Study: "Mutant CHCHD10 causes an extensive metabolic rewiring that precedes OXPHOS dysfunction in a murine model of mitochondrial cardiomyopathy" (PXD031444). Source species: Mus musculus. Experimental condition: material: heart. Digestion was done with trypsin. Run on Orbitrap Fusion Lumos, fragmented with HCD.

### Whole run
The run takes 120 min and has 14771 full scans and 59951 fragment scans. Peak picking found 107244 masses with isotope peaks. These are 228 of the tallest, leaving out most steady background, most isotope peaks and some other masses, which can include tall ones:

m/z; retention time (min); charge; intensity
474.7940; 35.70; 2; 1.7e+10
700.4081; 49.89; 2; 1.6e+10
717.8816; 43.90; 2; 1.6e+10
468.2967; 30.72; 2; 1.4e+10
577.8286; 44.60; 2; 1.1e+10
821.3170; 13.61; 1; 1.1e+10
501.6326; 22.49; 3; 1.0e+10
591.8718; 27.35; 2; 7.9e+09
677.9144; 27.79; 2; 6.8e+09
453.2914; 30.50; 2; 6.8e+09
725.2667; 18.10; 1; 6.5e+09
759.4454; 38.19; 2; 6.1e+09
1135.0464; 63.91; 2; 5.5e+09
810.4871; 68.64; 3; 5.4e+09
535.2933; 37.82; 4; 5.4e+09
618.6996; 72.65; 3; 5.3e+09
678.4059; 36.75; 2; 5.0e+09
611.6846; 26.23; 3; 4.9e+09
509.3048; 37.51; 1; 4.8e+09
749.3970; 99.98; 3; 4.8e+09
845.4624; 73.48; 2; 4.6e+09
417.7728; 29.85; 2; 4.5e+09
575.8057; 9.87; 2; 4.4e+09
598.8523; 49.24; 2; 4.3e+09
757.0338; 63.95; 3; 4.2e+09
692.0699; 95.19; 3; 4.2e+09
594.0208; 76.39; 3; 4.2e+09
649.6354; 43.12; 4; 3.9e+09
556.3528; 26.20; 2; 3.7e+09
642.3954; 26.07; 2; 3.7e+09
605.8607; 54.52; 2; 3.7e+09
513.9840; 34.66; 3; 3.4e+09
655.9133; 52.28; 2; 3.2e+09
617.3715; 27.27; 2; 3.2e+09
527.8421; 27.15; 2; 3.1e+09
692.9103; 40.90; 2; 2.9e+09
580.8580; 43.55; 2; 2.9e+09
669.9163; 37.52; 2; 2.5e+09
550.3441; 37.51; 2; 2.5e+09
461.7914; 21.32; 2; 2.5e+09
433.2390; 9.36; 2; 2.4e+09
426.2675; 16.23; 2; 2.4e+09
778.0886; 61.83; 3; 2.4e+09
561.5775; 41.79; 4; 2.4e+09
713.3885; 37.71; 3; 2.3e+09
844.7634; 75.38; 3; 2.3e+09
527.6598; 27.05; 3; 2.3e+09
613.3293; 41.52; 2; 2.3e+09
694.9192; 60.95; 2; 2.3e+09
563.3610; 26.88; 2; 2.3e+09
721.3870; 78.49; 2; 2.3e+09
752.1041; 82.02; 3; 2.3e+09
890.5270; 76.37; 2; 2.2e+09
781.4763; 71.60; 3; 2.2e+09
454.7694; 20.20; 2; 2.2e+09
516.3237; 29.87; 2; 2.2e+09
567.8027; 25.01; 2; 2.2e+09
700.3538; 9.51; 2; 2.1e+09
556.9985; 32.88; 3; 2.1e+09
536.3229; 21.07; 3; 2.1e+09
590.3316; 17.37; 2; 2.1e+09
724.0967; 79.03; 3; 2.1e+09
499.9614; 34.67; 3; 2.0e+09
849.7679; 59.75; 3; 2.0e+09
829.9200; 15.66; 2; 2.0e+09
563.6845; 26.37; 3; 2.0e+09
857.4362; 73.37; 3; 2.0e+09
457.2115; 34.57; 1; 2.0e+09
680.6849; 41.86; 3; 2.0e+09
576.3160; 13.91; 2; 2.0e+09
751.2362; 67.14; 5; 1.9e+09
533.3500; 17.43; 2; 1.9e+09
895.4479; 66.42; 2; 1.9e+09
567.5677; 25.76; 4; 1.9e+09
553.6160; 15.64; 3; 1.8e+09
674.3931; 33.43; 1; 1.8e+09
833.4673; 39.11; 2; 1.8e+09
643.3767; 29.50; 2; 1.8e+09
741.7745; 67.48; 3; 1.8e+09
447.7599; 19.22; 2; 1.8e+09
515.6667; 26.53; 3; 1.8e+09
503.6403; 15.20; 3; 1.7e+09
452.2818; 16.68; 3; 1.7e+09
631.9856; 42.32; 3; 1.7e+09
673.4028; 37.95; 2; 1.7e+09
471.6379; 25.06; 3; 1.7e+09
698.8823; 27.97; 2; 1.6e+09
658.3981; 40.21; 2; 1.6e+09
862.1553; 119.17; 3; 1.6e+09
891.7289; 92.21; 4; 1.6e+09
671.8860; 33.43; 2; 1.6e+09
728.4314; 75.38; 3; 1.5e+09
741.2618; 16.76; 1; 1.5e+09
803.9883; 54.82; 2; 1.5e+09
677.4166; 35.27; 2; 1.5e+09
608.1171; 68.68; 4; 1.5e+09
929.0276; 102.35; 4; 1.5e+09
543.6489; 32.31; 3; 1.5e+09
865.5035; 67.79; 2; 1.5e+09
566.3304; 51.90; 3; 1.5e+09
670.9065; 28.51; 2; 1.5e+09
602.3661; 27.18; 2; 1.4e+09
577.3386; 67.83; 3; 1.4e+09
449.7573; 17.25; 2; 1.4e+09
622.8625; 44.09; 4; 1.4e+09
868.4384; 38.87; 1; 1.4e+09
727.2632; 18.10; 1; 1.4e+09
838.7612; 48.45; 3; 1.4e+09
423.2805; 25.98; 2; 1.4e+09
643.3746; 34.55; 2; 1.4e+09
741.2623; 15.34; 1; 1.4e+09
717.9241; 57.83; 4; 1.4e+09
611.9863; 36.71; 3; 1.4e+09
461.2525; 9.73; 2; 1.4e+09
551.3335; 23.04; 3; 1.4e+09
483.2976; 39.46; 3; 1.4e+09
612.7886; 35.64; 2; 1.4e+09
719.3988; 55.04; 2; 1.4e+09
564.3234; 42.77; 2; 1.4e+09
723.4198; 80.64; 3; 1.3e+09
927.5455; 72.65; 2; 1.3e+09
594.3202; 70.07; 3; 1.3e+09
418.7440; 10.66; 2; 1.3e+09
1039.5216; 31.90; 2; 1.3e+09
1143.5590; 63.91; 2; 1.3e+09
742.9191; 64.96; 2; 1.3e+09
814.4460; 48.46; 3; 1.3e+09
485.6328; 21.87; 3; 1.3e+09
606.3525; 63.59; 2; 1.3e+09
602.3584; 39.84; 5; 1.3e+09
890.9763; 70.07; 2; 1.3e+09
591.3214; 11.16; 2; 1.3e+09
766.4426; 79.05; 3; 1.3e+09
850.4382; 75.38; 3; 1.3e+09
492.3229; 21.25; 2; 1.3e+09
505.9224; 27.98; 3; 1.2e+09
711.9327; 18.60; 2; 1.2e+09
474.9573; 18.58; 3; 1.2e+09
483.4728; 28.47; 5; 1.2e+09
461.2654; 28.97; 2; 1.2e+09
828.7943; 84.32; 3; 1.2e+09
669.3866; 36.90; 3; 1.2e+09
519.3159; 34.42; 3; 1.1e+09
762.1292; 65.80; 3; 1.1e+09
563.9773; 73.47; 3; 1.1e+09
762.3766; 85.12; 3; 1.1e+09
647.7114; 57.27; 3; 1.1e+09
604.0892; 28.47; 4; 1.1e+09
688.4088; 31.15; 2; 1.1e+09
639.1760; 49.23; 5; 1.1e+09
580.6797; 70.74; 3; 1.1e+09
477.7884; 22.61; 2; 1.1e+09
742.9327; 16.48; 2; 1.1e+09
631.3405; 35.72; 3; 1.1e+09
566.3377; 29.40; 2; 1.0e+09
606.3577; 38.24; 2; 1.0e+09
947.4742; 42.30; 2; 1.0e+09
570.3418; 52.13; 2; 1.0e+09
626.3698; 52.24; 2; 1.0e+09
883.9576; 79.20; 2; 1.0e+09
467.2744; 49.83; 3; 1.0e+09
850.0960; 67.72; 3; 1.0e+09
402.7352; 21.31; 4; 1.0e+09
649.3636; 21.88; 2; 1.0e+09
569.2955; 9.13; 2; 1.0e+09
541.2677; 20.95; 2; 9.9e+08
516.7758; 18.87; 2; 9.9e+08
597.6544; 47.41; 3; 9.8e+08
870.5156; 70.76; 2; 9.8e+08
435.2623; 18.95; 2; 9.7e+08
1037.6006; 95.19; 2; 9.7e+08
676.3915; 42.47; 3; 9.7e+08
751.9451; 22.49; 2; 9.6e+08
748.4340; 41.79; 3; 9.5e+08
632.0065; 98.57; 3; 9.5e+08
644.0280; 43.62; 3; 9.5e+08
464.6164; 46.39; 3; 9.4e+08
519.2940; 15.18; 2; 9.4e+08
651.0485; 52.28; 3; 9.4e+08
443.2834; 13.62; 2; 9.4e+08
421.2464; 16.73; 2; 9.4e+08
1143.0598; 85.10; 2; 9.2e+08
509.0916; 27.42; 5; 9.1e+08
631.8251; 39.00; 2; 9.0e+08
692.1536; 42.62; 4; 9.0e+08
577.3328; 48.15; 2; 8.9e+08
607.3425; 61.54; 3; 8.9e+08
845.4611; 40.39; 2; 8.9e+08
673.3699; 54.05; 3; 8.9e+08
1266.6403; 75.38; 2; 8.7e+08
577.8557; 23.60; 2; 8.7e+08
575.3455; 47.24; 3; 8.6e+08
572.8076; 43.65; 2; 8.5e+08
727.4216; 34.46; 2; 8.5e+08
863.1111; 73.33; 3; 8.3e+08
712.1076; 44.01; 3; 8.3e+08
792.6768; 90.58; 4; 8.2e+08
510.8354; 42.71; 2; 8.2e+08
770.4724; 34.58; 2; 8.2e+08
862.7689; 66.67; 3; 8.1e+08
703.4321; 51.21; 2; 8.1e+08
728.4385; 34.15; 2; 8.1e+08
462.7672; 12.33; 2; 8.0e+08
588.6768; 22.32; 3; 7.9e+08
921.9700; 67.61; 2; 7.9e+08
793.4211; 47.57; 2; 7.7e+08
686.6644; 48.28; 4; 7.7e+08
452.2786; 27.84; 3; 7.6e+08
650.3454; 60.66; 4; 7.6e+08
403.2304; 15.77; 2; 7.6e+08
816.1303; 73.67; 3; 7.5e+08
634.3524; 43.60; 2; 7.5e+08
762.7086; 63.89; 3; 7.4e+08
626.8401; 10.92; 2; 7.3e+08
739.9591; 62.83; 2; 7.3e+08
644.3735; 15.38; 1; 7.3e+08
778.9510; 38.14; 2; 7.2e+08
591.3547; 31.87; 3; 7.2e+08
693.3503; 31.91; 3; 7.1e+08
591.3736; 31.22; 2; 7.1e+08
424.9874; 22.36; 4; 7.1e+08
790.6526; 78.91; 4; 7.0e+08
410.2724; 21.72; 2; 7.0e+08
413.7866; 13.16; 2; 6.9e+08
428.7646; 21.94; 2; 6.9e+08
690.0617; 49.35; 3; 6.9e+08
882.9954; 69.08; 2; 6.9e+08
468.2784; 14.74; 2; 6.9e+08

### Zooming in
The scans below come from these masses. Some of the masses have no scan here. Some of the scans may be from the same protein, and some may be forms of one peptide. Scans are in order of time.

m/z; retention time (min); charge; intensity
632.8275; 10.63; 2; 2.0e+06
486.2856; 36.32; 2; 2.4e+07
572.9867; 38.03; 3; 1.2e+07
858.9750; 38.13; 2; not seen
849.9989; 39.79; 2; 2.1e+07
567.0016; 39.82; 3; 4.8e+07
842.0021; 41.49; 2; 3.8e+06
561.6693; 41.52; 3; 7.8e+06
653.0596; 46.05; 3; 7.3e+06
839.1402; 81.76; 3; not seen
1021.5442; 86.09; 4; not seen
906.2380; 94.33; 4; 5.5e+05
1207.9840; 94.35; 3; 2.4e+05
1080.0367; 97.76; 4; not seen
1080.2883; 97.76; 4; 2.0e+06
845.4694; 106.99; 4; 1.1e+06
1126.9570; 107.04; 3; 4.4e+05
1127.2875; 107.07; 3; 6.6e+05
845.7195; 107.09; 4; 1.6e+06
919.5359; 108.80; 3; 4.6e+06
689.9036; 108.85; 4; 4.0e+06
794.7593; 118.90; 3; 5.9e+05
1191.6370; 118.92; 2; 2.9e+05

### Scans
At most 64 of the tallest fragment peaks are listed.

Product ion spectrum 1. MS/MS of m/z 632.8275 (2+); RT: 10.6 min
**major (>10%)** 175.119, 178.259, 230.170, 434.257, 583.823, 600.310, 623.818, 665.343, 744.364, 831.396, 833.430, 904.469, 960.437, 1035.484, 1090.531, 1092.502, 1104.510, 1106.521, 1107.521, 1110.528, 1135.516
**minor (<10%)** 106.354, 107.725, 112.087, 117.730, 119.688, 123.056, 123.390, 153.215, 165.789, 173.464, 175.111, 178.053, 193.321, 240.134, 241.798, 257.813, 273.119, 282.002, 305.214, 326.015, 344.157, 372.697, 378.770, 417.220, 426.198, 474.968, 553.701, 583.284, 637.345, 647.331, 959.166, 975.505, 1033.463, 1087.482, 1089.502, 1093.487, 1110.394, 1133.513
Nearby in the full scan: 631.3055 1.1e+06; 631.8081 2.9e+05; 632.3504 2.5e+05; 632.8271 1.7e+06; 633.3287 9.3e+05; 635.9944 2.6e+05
Peptide matches:
- [TMTpro]-ESGSPAAADR, probability 99%
Peaks accounted for:
m/z 175.119: y1
m/z 831.396: y9
m/z 665.343: b4
m/z 1090.531: b9
m/z 434.257: b1
m/z 833.430: b6
m/z 904.469: b7
m/z 623.818: precursor-H2O²⁺
m/z 744.364: y8
m/z 600.310: y6
m/z 426.198: int(PAAAD)
m/z 344.157: y3-NH3
m/z 583.284: y6-NH3
m/z 647.331: b4-H2O
m/z 637.345: a4
m/z 273.119: y2-NH3
m/z 975.505: b8
m/z 240.134: int(PAA)
m/z 112.087: immonium R-NH3
m/z 305.214: whole tag

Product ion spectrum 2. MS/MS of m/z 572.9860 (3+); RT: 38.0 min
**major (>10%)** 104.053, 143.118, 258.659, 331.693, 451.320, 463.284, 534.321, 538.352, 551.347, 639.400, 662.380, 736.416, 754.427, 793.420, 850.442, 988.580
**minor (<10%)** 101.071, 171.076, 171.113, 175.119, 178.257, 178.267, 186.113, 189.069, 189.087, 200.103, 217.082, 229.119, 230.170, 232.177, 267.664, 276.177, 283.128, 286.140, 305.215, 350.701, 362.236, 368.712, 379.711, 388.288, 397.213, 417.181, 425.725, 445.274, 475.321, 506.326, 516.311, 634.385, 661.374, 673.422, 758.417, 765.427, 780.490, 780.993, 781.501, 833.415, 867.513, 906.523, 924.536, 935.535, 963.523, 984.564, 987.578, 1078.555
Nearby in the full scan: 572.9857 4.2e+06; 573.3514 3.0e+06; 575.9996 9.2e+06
Peptide matches:
- [TMTpro]-GTAQMGIDTSK[TMTpro], probability 99%
Peaks accounted for:
m/z 662.380: b4
m/z 850.442: b6
m/z 538.352: y2
m/z 754.427: y4
m/z 451.320: y1
m/z 534.321: b3
m/z 639.400: y3
m/z 104.053: immonium M
m/z 463.284: b2
m/z 793.420: b5
m/z 736.416: y4-H2O
m/z 143.118: int(GI-CO)
m/z 634.385: a4
m/z 217.082: int(DT)
m/z 305.215: whole tag
m/z 445.274: b2-H2O
m/z 368.712: y4-H2O²⁺
m/z 833.415: b6-NH3
m/z 924.536: y6
m/z 189.069: int(MG)
m/z 189.087: int(TS)
m/z 171.113: int(GI)
m/z 362.236: b1
m/z 101.071: immonium Q
m/z 506.326: a3
m/z 963.523: b7
m/z 417.181: int(MGID)
m/z 765.427: a5
m/z 286.140: int(GID)
m/z 516.311: b3-H2O
m/z 935.535: a7
m/z 867.513: y5
m/z 229.119: int(ID)
m/z 1078.555: b8
m/z 200.103: int(AQ)
m/z 171.076: int(TS-H2O)
m/z 906.523: y6-H2O

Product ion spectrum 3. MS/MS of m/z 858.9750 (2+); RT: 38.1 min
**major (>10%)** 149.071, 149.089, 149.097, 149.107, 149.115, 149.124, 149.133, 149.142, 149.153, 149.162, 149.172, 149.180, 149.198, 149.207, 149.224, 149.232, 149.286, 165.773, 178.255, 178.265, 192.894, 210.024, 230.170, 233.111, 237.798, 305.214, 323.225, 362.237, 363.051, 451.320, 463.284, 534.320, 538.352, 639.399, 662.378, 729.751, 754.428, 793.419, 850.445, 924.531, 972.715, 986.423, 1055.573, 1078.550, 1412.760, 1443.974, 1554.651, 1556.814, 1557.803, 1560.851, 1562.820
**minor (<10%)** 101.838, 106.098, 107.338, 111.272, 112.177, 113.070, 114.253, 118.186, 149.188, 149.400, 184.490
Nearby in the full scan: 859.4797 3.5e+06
Same neutral mass as scan 2, at another charge and at about the same time. Recurring here: that scan's b5, b6, b8, y1, y2, y3, y4 and y6.
Peptide matches:
- [TMTpro]-GTAQMGIDTSK[TMTpro], probability 99%
Peaks accounted for:
m/z 662.378: b4
m/z 639.399: y3
m/z 534.320: b3
m/z 850.445: b6
m/z 1078.550: b8
m/z 924.531: y6
m/z 793.419: b5
m/z 754.428: y4
m/z 451.320: y1
m/z 305.214: whole tag
m/z 463.284: b2
m/z 538.352: y2
m/z 1055.573: y7
m/z 362.237: b1

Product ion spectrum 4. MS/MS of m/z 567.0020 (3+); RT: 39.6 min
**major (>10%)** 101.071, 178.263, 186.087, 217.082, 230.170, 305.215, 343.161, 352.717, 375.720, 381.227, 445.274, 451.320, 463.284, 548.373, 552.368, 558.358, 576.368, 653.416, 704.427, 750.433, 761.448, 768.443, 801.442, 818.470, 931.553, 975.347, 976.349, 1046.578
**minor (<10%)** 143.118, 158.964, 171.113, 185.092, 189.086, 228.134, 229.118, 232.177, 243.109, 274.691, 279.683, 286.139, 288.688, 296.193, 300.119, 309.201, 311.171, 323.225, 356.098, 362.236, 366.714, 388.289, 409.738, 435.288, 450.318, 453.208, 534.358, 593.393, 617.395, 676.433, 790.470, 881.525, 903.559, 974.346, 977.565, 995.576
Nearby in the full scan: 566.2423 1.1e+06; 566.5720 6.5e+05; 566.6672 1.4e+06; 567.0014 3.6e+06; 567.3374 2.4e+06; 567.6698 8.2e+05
Peptide matches:
- [TMTpro]-GTIQGGLDTTK[TMTpro], probability 99%
Peaks accounted for:
m/z 818.470: b6
m/z 451.320: y1
m/z 576.368: b3
m/z 552.368: y2
m/z 463.284: b2
m/z 768.443: y4
m/z 704.427: b4
m/z 653.416: y3
m/z 750.433: y4-H2O
m/z 761.448: b5
m/z 548.373: a3
m/z 305.215: whole tag
m/z 217.082: int(DT)
m/z 931.553: b7
m/z 801.442: b6-NH3
m/z 375.720: y4-H2O²⁺
m/z 445.274: b2-H2O
m/z 343.161: int(GGLD)
m/z 558.358: b3-H2O
m/z 101.071: immonium Q
m/z 1046.578: b8
m/z 186.087: int(QG)
m/z 362.236: b1
m/z 229.118: int(LD)
m/z 143.118: int(GL-CO)
m/z 903.559: a7
m/z 676.433: a4
m/z 228.134: int(GGL)
m/z 995.576: y7
m/z 171.113: int(GL)
m/z 286.139: int(GLD)
m/z 243.109: int(QGG)
m/z 435.288: a2
m/z 534.358: y2-H2O
m/z 790.470: a6
m/z 977.565: y7-H2O
m/z 189.086: int(DT-CO)
m/z 881.525: y5

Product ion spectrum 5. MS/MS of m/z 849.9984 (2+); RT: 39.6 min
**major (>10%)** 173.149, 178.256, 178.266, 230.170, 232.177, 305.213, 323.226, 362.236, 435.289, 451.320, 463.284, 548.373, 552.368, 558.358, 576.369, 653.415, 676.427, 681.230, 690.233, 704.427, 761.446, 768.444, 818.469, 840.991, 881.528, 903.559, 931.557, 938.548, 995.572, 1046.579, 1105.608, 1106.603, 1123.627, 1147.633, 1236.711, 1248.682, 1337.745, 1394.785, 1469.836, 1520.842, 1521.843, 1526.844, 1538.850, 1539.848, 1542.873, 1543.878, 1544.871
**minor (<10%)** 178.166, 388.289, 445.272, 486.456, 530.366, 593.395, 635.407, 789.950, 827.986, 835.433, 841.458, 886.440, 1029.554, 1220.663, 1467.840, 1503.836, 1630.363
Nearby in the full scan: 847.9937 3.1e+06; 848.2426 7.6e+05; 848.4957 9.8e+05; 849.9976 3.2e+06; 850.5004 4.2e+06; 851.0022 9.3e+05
The same neutral mass as scan 4, at another charge and at about the same time. Recurring here: scan 4's b7, b8, y1, y2, y3, y4, y5 and y7.
Peptide matches:
- [TMTpro]-GTIQGGLDTTK[TMTpro], probability 99%
Peaks accounted for:
m/z 653.415: y3
m/z 1046.579: b8
m/z 463.284: b2
m/z 451.320: y1
m/z 995.572: y7
m/z 704.427: b4
m/z 576.369: b3
m/z 768.444: y4
m/z 818.469: b6
m/z 362.236: b1
m/z 552.368: y2
m/z 931.557: b7
m/z 305.213: whole tag
m/z 1123.627: y8
m/z 548.373: a3
m/z 761.446: b5
m/z 1147.633: b9
m/z 903.559: a7
m/z 1106.603: y8-NH3
m/z 938.548: y6
m/z 435.289: a2
m/z 1236.711: y9
m/z 1248.682: b10
m/z 840.991: precursor-H2O²⁺
m/z 881.528: y5
m/z 676.427: a4
m/z 558.358: b3-H2O
m/z 1105.608: y8-H2O
m/z 635.407: y3-H2O
m/z 445.272: b2-H2O
m/z 1029.554: b8-NH3

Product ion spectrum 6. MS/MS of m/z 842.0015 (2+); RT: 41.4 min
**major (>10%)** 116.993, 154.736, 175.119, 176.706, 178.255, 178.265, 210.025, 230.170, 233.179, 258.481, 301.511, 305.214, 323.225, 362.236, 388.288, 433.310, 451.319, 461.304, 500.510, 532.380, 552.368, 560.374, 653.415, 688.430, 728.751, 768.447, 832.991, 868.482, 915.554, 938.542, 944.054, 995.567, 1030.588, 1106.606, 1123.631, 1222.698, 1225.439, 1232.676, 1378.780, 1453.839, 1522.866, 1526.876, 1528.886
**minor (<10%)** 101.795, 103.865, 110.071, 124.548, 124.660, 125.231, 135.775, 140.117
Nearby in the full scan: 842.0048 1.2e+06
Peptide matches:
- [TMTpro]-GVVQGGLDTTK[TMTpro], probability 99%
Peaks accounted for:
m/z 461.304: b2
m/z 653.415: y3
m/z 451.319: y1
m/z 995.567: y7
m/z 688.430: b4
m/z 560.374: b3
m/z 1030.588: b8
m/z 362.236: b1
m/z 433.310: a2
m/z 552.368: y2
m/z 305.214: whole tag
m/z 1222.698: y9
m/z 1106.606: y8-NH3
m/z 1232.676: b10
m/z 915.554: b7
m/z 1123.631: y8
m/z 532.380: a3
m/z 832.991: precursor-H2O²⁺
m/z 938.542: y6
m/z 768.447: y4

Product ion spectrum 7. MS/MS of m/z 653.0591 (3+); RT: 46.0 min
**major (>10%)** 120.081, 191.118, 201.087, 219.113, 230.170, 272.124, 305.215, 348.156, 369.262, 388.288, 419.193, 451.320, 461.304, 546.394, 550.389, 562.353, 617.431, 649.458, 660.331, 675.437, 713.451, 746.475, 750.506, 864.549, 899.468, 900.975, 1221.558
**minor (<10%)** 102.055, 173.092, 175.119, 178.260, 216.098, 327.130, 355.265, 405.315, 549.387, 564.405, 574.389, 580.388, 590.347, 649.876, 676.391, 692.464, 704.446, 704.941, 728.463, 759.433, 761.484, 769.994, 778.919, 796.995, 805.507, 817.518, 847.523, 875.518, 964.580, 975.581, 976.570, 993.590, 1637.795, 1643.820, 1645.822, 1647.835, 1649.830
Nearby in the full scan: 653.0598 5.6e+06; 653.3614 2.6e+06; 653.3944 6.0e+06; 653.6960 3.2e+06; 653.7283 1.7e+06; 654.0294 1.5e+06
Peptide matches:
- FAEALK[TMTpro]ENTVVK[TMTpro], probability 99%
Peaks accounted for:
m/z 550.389: y2
m/z 451.320: y1
m/z 649.458: y3
m/z 219.113: b2
m/z 120.081: immonium F
m/z 305.215: whole tag
m/z 191.118: a2
m/z 348.156: b3
m/z 750.506: y4
m/z 201.087: int(AE)
m/z 419.193: b4
m/z 713.451: y7²⁺
m/z 746.475: int(EALK[TMTpro])
m/z 272.124: int(AEA)
m/z 864.549: y5
m/z 562.353: int(K[TMTpro]E)
m/z 617.431: int(ALK[TMTpro])
m/z 546.394: int(LK[TMTpro])
m/z 675.437: int(LK[TMTpro]E)
m/z 993.590: y6
m/z 769.994: y8²⁺
m/z 704.941: y7-NH3²⁺
m/z 847.523: y5-NH3
m/z 676.391: int(K[TMTpro]EN)
m/z 964.580: b6
m/z 976.570: y6-NH3
m/z 975.581: y6-H2O
m/z 805.507: y9²⁺
m/z 102.055: immonium E
m/z 704.446: y7-H2O²⁺
m/z 761.484: y8-NH3²⁺
m/z 173.092: int(AE-CO)
m/z 796.995: y9-NH3²⁺
m/z 216.098: int(NT)

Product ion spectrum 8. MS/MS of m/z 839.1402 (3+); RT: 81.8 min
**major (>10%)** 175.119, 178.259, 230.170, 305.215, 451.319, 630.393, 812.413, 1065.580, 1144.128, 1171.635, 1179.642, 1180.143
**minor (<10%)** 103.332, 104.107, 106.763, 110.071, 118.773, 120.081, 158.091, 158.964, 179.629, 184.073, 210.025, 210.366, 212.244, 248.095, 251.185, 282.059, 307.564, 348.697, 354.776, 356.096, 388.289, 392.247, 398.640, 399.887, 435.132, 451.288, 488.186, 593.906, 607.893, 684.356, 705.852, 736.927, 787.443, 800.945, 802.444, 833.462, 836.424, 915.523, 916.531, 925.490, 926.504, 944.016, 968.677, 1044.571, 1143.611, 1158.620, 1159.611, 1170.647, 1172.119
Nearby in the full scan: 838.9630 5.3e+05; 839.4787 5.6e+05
Peptide matches:
- [TMTpro]-SYEQLK[TMTpro]NELGDATAIVR, probability 99%
Peaks accounted for:
m/z 630.393: y6
m/z 175.119: y1
m/z 305.215: whole tag
m/z 812.413: b4
m/z 802.444: y8
m/z 1044.571: y10
m/z 916.531: y14²⁺
m/z 392.247: b1
m/z 915.523: y9
m/z 1158.620: y11
m/z 833.462: precursor-NH3³⁺
m/z 925.490: b5
m/z 787.443: y12-NH3²⁺
m/z 684.356: b3
m/z 800.945: b8²⁺
m/z 158.091: y1-NH3

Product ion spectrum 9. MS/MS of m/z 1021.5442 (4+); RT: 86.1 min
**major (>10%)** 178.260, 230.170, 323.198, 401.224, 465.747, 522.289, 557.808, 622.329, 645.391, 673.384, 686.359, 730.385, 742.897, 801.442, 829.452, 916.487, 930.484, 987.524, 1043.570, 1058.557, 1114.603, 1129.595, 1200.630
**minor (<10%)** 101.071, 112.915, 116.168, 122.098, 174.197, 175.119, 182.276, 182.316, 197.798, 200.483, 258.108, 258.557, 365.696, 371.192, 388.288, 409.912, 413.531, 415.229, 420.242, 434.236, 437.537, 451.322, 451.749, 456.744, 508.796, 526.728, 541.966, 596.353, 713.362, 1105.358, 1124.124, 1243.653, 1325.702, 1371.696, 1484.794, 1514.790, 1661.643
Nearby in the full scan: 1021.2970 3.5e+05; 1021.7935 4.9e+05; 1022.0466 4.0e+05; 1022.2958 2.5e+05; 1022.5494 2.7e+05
Peptide matches:
- [TMTpro]-DM[Oxidation]GLQELAEQLQTTK[TMTpro]EESGAVAAAASVPAQSTAR, probability 90%
Peaks accounted for:
m/z 730.385: y7
m/z 987.524: y10
m/z 916.487: y9
m/z 1058.557: y11
m/z 930.484: b6-CH4SO
m/z 1200.630: y13
m/z 673.384: b4-CH4SO
m/z 1129.595: y12
m/z 829.452: y8
m/z 1114.603: b8-CH4SO
m/z 1043.570: b7-CH4SO
m/z 801.442: b5-CH4SO
m/z 420.242: b1
m/z 1243.653: b9-CH4SO
m/z 713.362: y7-NH3
m/z 365.696: y7²⁺
m/z 1484.794: b11-CH4SO
m/z 175.119: y1
m/z 1514.790: y17
m/z 434.236: y4
m/z 371.192: int(LQE)
m/z 415.229: y8²⁺
m/z 101.071: immonium Q

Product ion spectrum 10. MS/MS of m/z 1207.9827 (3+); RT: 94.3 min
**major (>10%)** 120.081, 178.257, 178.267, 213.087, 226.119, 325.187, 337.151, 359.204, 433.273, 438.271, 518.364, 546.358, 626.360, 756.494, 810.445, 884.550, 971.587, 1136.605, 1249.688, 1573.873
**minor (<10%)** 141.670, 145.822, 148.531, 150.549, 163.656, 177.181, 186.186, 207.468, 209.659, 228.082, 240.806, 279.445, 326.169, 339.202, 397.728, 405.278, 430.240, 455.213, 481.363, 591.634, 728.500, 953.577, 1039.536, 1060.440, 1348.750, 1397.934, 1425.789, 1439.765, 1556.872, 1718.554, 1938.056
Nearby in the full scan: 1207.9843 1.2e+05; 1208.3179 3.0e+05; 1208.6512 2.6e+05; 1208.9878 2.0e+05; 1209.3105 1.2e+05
Peptide matches:
- [TMTpro]-QIPLQSPDLEFGSGFQPQVLPTQPSPVAPSR, probability 99%
Peaks accounted for:
m/z 1136.605: y11
m/z 546.358: b2
m/z 433.273: b1
m/z 810.445: y8
m/z 226.119: int(QP)
m/z 884.550: b5
m/z 325.187: int(PQV)
m/z 971.587: b6
m/z 1573.873: y15
m/z 359.204: y3
m/z 1249.688: y12
m/z 756.494: b4
m/z 626.360: y6
m/z 213.087: int(PD)
m/z 120.081: immonium F
m/z 518.364: a2
m/z 438.271: int(PQVL)
m/z 1348.750: y13
m/z 430.240: y4
m/z 339.202: int(PLQ)
m/z 405.278: a1
m/z 1425.789: b10
m/z 953.577: b6-H2O
m/z 728.500: a4
m/z 326.169: int(PDL)
m/z 455.213: int(PDLE)

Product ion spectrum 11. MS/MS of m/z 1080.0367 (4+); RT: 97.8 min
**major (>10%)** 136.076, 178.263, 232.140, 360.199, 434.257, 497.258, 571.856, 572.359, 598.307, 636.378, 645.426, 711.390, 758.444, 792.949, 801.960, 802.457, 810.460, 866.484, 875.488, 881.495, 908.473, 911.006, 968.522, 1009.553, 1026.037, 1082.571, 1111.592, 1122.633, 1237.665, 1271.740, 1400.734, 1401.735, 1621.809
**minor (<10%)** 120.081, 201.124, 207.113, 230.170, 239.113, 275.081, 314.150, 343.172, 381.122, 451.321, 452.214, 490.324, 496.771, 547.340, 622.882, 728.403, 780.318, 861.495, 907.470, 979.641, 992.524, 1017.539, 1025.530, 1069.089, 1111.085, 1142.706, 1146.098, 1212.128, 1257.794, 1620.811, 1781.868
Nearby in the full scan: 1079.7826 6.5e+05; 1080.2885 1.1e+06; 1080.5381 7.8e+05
Peptide matches:
- [TMTpro]-EIK[TMTpro]YEPFSFADDIGSNNC[Carbamidomethyl]GYYDLQAVLTHQGR isolated at M+1, probability 75%
- [TMTpro]-EIK[TMTpro]YEPFSFADDIGSN[Deamidated]NC[Carbamidomethyl]GYYDLQAVLTHQGR, probability 15%
- [TMTpro]-EIK[TMTpro]YEPFSFADDIGSNN[Deamidated]C[Carbamidomethyl]GYYDLQAVLTHQGR, probability 5%
Deamidation and a 13C precursor both add about 1 Da.
Peaks accounted for (top candidate):
m/z 636.378: b5²⁺
m/z 1026.037: b12²⁺
m/z 711.390: y6
m/z 598.307: y5
m/z 881.495: y8
m/z 497.258: y4
m/z 1009.553: y9
m/z 136.076: immonium Y
m/z 802.457: b8²⁺+i
m/z 758.444: b7²⁺
m/z 810.460: y7
m/z 1237.665: y11
m/z 801.960: b8²⁺
m/z 1082.571: b13²⁺
m/z 1401.735: y12+i
m/z 1122.633: y10
m/z 968.522: b11²⁺
m/z 1271.740: b5
m/z 911.006: b10²⁺
m/z 360.199: y3
m/z 434.257: b1
m/z 1400.734: y12
m/z 875.488: b9²⁺
m/z 572.359: b4²⁺+i
m/z 792.949: b8-H2O²⁺
m/z 232.140: y2
m/z 866.484: b9-H2O²⁺
m/z 1621.809: y14+i
m/z 571.856: b4²⁺
m/z 1111.592: b14²⁺+i
m/z 490.324: b3²⁺
m/z 1620.811: y14
m/z 120.081: immonium F
m/z 547.340: b2
m/z 1142.706: b4
m/z 275.081: int(NC[Carbamidomethyl])
m/z 496.771: y9-NH3²⁺
m/z 992.524: y9-NH3
m/z 1111.085: b14²⁺
m/z 381.122: int(C[Carbamidomethyl]GY)
m/z 979.641: b3
m/z 239.113: int(TH)
m/z 343.172: y3-NH3
m/z 1146.098: b15-NH3²⁺

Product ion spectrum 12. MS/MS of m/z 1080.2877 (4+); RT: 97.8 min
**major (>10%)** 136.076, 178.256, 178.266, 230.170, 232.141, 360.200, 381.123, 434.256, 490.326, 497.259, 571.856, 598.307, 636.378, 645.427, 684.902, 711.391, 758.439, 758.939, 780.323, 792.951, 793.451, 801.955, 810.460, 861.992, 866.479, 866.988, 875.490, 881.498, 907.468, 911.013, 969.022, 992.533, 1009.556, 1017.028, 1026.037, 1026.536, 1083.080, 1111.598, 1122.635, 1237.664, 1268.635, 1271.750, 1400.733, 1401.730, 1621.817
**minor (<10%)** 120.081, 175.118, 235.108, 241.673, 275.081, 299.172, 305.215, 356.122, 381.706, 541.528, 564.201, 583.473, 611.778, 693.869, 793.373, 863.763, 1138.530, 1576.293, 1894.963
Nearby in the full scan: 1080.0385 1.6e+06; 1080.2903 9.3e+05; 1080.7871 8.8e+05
Peptide matches:
- [TMTpro]-EIK[TMTpro]YEPFSFADDIGSNNC[Carbamidomethyl]GYYDLQAVLTHQGR isolated at M+2, probability 90%
- [TMTpro]-EIK[TMTpro]YEPFSFADDIGSN[Deamidated]NC[Carbamidomethyl]GYYDLQAVLTHQGR isolated at M+1, probability 5%
Deamidation and a 13C precursor both add about 1 Da.
Peaks accounted for (top candidate):
m/z 1026.536: b12²⁺+i
m/z 636.378: b5²⁺
m/z 711.391: y6
m/z 1026.037: b12²⁺
m/z 598.307: y5
m/z 881.498: y8
m/z 810.460: y7
m/z 1009.556: y9
m/z 497.259: y4
m/z 1122.635: y10
m/z 360.200: y3
m/z 1237.664: y11
m/z 434.256: b1
m/z 1271.750: b5
m/z 793.451: b8-NH3²⁺
m/z 758.939: b7²⁺+i
m/z 801.955: b8²⁺
m/z 1401.730: y12+i
m/z 136.076: immonium Y
m/z 758.439: b7²⁺
m/z 232.141: y2
m/z 866.988: b9-H2O²⁺+i
m/z 875.490: b9²⁺
m/z 792.951: b8-H2O²⁺
m/z 911.013: b10²⁺
m/z 490.326: b3²⁺
m/z 571.856: b4²⁺
m/z 992.533: y9-NH3
m/z 1400.733: y12
m/z 684.902: b6²⁺
m/z 1268.635: b17²⁺
m/z 866.479: b9-H2O²⁺
m/z 381.123: int(C[Carbamidomethyl]GY)
m/z 1017.028: b12-H2O²⁺
m/z 275.081: int(NC[Carbamidomethyl])
m/z 175.118: y1
m/z 120.081: immonium F
m/z 235.108: int(FS)
m/z 299.172: int(QAV)
m/z 305.215: whole tag

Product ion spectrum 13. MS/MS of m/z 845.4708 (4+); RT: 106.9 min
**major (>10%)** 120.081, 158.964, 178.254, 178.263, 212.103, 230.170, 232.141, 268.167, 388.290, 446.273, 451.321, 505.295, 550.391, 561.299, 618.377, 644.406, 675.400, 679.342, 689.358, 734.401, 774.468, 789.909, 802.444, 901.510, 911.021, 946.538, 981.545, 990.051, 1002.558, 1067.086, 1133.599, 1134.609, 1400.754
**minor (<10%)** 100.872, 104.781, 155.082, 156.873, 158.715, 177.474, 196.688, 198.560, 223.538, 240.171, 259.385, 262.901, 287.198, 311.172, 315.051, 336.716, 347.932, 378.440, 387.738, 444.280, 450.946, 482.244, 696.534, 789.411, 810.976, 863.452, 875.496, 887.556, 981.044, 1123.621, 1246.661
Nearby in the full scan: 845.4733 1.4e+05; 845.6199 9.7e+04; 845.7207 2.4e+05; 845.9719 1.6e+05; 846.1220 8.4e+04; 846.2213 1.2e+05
Peptide matches:
- [TMTpro]-AEIGVIEGDK[TMTpro]EAASPGLMTVLQDTLGR, probability 99%
Peaks accounted for:
m/z 774.468: b5
m/z 675.400: b4
m/z 802.444: y7
m/z 1002.558: y9
m/z 946.538: b13²⁺
m/z 990.051: b14²⁺
m/z 911.021: b12²⁺
m/z 689.358: y6
m/z 901.510: y8
m/z 1400.754: y13
m/z 446.273: y4
m/z 268.167: int(PGL)
m/z 505.295: b2
m/z 232.141: y2
m/z 981.545: b14-NH3²⁺
m/z 734.401: int(EGDK[TMTpro])
m/z 1067.086: b16²⁺
m/z 1134.609: y10+i
m/z 561.299: y5
m/z 618.377: b3
m/z 1133.599: y10
m/z 887.556: b6
m/z 981.044: b14-H2O²⁺
m/z 1123.621: b17²⁺
m/z 875.496: b11²⁺
m/z 810.976: b10²⁺
m/z 155.082: int(PG)

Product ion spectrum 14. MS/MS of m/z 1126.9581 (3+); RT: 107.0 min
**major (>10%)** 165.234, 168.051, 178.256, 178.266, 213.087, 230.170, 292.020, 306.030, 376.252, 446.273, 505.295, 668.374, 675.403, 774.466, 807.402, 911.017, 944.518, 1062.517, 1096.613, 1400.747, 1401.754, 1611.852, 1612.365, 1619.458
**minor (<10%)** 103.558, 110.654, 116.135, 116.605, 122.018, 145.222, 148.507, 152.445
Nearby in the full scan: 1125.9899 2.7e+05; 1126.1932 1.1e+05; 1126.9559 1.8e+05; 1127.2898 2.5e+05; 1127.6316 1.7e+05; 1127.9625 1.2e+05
Same neutral mass as scan 13, in a different charge state and at about the same time. The peaks in common include that scan's b2, b4, b5, b12²⁺, y4 and y13.
Peptide matches:
- [TMTpro]-AEIGVIEGDK[TMTpro]EAASPGLMTVLQDTLGR, probability 90%
Peaks accounted for:
m/z 505.295: b2
m/z 1401.754: y13+i
m/z 446.273: y4
m/z 675.403: b4
m/z 774.466: b5
m/z 1400.747: y13
m/z 376.252: b1
m/z 911.017: b12²⁺
m/z 1611.852: y16-H2O

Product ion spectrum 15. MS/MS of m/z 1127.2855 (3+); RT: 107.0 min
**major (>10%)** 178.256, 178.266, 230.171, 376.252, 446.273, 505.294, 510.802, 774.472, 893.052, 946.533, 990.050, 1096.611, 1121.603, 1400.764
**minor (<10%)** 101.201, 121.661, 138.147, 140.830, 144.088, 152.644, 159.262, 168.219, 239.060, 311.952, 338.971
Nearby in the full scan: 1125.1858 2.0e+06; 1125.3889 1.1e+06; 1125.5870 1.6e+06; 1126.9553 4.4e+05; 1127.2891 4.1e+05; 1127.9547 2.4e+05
Peptide matches:
- [TMTpro]-AEIGVIEGDK[TMTpro]EAASPGLMTVLQDTLGR isolated at M+1, probability 55%
Peaks accounted for:
m/z 446.273: y4
m/z 376.252: b1
m/z 774.472: b5
m/z 1400.764: y13
m/z 990.050: b14²⁺
m/z 946.533: b13²⁺
m/z 505.294: b2

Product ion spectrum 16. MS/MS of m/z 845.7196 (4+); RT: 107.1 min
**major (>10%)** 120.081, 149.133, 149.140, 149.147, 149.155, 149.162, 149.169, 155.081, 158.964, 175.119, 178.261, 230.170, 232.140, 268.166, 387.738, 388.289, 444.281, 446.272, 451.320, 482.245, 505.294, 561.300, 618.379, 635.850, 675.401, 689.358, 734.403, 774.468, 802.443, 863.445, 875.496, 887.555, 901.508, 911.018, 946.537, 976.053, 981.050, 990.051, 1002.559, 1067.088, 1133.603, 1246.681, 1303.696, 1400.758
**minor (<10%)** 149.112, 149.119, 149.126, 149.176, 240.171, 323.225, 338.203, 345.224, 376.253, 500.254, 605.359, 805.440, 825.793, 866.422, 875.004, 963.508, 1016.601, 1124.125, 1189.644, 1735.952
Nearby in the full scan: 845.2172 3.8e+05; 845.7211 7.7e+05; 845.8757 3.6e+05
Peptide matches:
- [TMTpro]-AEIGVIEGDK[TMTpro]EAASPGLMTVLQDTLGR isolated at M+1, probability 99%
Peaks accounted for:
m/z 774.468: b5
m/z 802.443: y7
m/z 990.051: b14²⁺
m/z 675.401: b4
m/z 946.537: b13²⁺
m/z 1002.559: y9
m/z 689.358: y6
m/z 911.018: b12²⁺
m/z 446.272: y4
m/z 1133.603: y10
m/z 901.508: y8
m/z 981.050: b14-H2O²⁺
m/z 1400.758: y13
m/z 875.496: b11²⁺
m/z 268.166: int(PGL)
m/z 887.555: b6
m/z 561.300: y5
m/z 618.379: b3
m/z 155.081: int(PG)
m/z 175.119: y1
m/z 734.403: int(EGDK[TMTpro])
m/z 1067.088: b16²⁺
m/z 505.294: b2
m/z 1303.696: y12
m/z 232.140: y2
m/z 1246.681: y11
m/z 1016.601: b7
m/z 376.253: b1
m/z 605.359: int(GDK[TMTpro])
m/z 345.224: y3
m/z 500.254: int(PGLMT)

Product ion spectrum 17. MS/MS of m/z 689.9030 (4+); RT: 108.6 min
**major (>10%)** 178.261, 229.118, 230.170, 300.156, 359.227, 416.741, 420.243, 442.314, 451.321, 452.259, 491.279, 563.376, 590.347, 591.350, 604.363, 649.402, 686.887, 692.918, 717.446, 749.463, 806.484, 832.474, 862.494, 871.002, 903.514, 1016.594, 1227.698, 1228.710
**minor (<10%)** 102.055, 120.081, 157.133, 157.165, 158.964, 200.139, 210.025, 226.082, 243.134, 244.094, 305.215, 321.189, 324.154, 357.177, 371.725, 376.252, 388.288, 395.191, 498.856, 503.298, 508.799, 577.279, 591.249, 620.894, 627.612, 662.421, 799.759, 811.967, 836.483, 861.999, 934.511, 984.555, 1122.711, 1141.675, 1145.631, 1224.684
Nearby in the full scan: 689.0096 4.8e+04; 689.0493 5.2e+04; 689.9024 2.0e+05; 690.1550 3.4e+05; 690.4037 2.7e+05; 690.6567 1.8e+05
Peptide matches:
- [TMTpro]-DAILDALENLSGDELK[TMTpro]K[TMTpro], probability 99%
Peaks accounted for:
m/z 604.363: b3
m/z 692.918: y7²⁺
m/z 903.514: b6
m/z 832.474: b5
m/z 649.402: y6²⁺
m/z 491.279: b2
m/z 229.118: int(LD)
m/z 451.321: y1
m/z 806.484: y9²⁺
m/z 563.376: y4²⁺
m/z 717.446: b4
m/z 442.314: y2²⁺
m/z 871.002: y10²⁺
m/z 1016.594: b7
m/z 300.156: int(LDA)
m/z 749.463: y8²⁺
m/z 862.494: y10-NH3²⁺
m/z 420.243: b1
m/z 243.134: int(LE)
m/z 861.999: y10-H2O²⁺
m/z 1145.631: b8
m/z 498.856: y3²⁺
m/z 305.215: whole tag
m/z 357.177: int(LEN)
m/z 620.894: y5²⁺
m/z 244.094: int(EN)
m/z 226.082: int(EN-H2O)
m/z 102.055: immonium E

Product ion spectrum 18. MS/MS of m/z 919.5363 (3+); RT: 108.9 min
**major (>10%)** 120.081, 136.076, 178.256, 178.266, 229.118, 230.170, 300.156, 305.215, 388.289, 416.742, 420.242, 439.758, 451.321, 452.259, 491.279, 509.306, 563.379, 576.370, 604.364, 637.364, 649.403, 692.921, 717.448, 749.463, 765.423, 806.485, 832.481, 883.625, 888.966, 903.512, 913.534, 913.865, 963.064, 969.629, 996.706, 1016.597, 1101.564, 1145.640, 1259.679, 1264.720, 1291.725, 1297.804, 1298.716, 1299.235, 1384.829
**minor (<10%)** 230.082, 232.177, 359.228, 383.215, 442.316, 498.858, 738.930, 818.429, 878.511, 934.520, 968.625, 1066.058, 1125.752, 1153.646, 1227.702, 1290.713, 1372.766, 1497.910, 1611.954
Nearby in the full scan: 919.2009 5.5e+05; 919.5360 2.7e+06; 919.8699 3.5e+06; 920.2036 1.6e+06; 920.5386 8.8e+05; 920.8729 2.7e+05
The same neutral mass as scan 17, in a different charge state and at about the same time. Recurring here: that scan's y1, y2²⁺, y3²⁺, y4²⁺, y6²⁺, y7²⁺, y8²⁺ and y9²⁺.
Peptide matches:
- [TMTpro]-DAILDALENLSGDELK[TMTpro]K[TMTpro], probability 99%
Peaks accounted for:
m/z 832.481: b5
m/z 604.364: b3
m/z 903.512: b6
m/z 420.242: b1
m/z 451.321: y1
m/z 491.279: b2
m/z 717.448: b4
m/z 1016.597: b7
m/z 563.379: y4²⁺
m/z 1384.829: y7
m/z 305.215: whole tag
m/z 1145.640: b8
m/z 883.625: y2
m/z 913.865: precursor-NH3³⁺
m/z 1297.804: y6
m/z 692.921: y7²⁺
m/z 576.370: a3
m/z 1259.679: b9
m/z 963.064: y12²⁺
m/z 996.706: y3
m/z 229.118: int(LD)
m/z 913.534: precursor-H2O³⁺
m/z 649.403: y6²⁺
m/z 806.485: y9²⁺
m/z 749.463: y8²⁺
m/z 300.156: int(LDA)
m/z 498.858: y3²⁺
m/z 1125.752: y4
m/z 1153.646: b16²⁺
m/z 1611.954: y9
m/z 1372.766: b10
m/z 1497.910: y8
m/z 442.316: y2²⁺

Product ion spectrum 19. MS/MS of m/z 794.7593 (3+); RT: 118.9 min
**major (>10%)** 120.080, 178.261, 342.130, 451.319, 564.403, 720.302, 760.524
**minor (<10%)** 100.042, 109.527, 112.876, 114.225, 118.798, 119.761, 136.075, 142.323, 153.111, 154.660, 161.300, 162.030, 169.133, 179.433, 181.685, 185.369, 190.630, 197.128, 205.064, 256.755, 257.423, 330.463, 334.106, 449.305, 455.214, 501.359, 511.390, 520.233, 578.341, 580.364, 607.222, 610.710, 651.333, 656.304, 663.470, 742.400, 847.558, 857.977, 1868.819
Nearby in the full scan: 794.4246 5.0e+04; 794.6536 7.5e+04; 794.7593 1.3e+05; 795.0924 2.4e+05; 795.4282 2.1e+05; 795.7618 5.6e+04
Peptide matches:
- M[Oxidation]GESWIPEDLLTFSPVLK[TMTpro], probability 99%
Peaks accounted for:
m/z 564.403: y2
m/z 760.524: y4
m/z 451.319: y1
m/z 342.130: int(PED)
m/z 120.080: immonium F
m/z 720.302: b6
m/z 847.558: y5
m/z 656.304: b6-CH4SO
m/z 607.222: b5
m/z 455.214: int(IPED)
m/z 663.470: y3
m/z 205.064: b2
m/z 334.106: b3

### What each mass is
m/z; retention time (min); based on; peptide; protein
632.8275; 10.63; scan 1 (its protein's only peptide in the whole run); [TMTpro]-ESGSPAAADR; Msrb3 (rests on one peptide)
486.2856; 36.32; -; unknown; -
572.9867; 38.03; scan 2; [TMTpro]-GTAQMGIDTSK[TMTpro]; Plin4
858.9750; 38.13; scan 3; [TMTpro]-GTAQMGIDTSK[TMTpro]; Plin4
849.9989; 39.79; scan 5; [TMTpro]-GTIQGGLDTTK[TMTpro]; Plin4
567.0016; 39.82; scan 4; [TMTpro]-GTIQGGLDTTK[TMTpro]; Plin4
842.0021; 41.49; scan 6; [TMTpro]-GVVQGGLDTTK[TMTpro]; Plin4
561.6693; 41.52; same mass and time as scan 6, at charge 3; [TMTpro]-GVVQGGLDTTK[TMTpro]; Plin4
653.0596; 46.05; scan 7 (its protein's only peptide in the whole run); FAEALK[TMTpro]ENTVVK[TMTpro]; Lmod2 (rests on one peptide)
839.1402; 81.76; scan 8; [TMTpro]-SYEQLK[TMTpro]NELGDATAIVR; Avil
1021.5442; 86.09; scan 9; [TMTpro]-DM[Oxidation]GLQELAEQLQTTK[TMTpro]EESGAVAAAASVPAQSTAR; Pycard
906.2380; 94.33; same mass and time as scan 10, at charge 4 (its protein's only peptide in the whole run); [TMTpro]-QIPLQSPDLEFGSGFQPQVLPTQPSPVAPSR; Emc1 (rests on one peptide)
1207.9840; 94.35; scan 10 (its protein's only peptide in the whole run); [TMTpro]-QIPLQSPDLEFGSGFQPQVLPTQPSPVAPSR; Emc1 (rests on one peptide)
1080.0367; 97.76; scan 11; [TMTpro]-EIK[TMTpro]YEPFSFADDIGSNNC[Carbamidomethyl]GYYDLQAVLTHQGR isolated at M+1 (uncertain); Usp14
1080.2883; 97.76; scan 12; [TMTpro]-EIK[TMTpro]YEPFSFADDIGSNNC[Carbamidomethyl]GYYDLQAVLTHQGR isolated at M+2; Usp14
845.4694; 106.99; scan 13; [TMTpro]-AEIGVIEGDK[TMTpro]EAASPGLMTVLQDTLGR; Avil
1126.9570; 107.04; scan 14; [TMTpro]-AEIGVIEGDK[TMTpro]EAASPGLMTVLQDTLGR; Avil
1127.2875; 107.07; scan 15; [TMTpro]-AEIGVIEGDK[TMTpro]EAASPGLMTVLQDTLGR isolated at M+1 (uncertain); Avil, if the peptide is right
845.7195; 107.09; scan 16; [TMTpro]-AEIGVIEGDK[TMTpro]EAASPGLMTVLQDTLGR isolated at M+1; Avil
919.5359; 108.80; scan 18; [TMTpro]-DAILDALENLSGDELK[TMTpro]K[TMTpro]; Pycard
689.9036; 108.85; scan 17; [TMTpro]-DAILDALENLSGDELK[TMTpro]K[TMTpro]; Pycard
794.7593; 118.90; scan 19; M[Oxidation]GESWIPEDLLTFSPVLK[TMTpro]; Cox15
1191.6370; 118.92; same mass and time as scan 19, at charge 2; M[Oxidation]GESWIPEDLLTFSPVLK[TMTpro]; Cox15

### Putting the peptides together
- Scans 2, 3, 4, 5 and 6: 3 peptides of Perilipin-4 (Plin4, O88492). These scans cover residues 213-223, 246-256 and 279-289 of its 1403 residues.
- Scans 8, 13, 14 and 16: 2 peptides of Advillin (Avil, O88398). These scans cover residues 203-229 and 721-737 of its 819 residues. Scan 15 may belong here too.
- Scans 9, 17 and 18: 2 peptides of Apoptosis-associated speck-like protein containing a CARD (Pycard, Q9EPB4). These scans cover residues 6-22 and 75-108 of its 193 residues.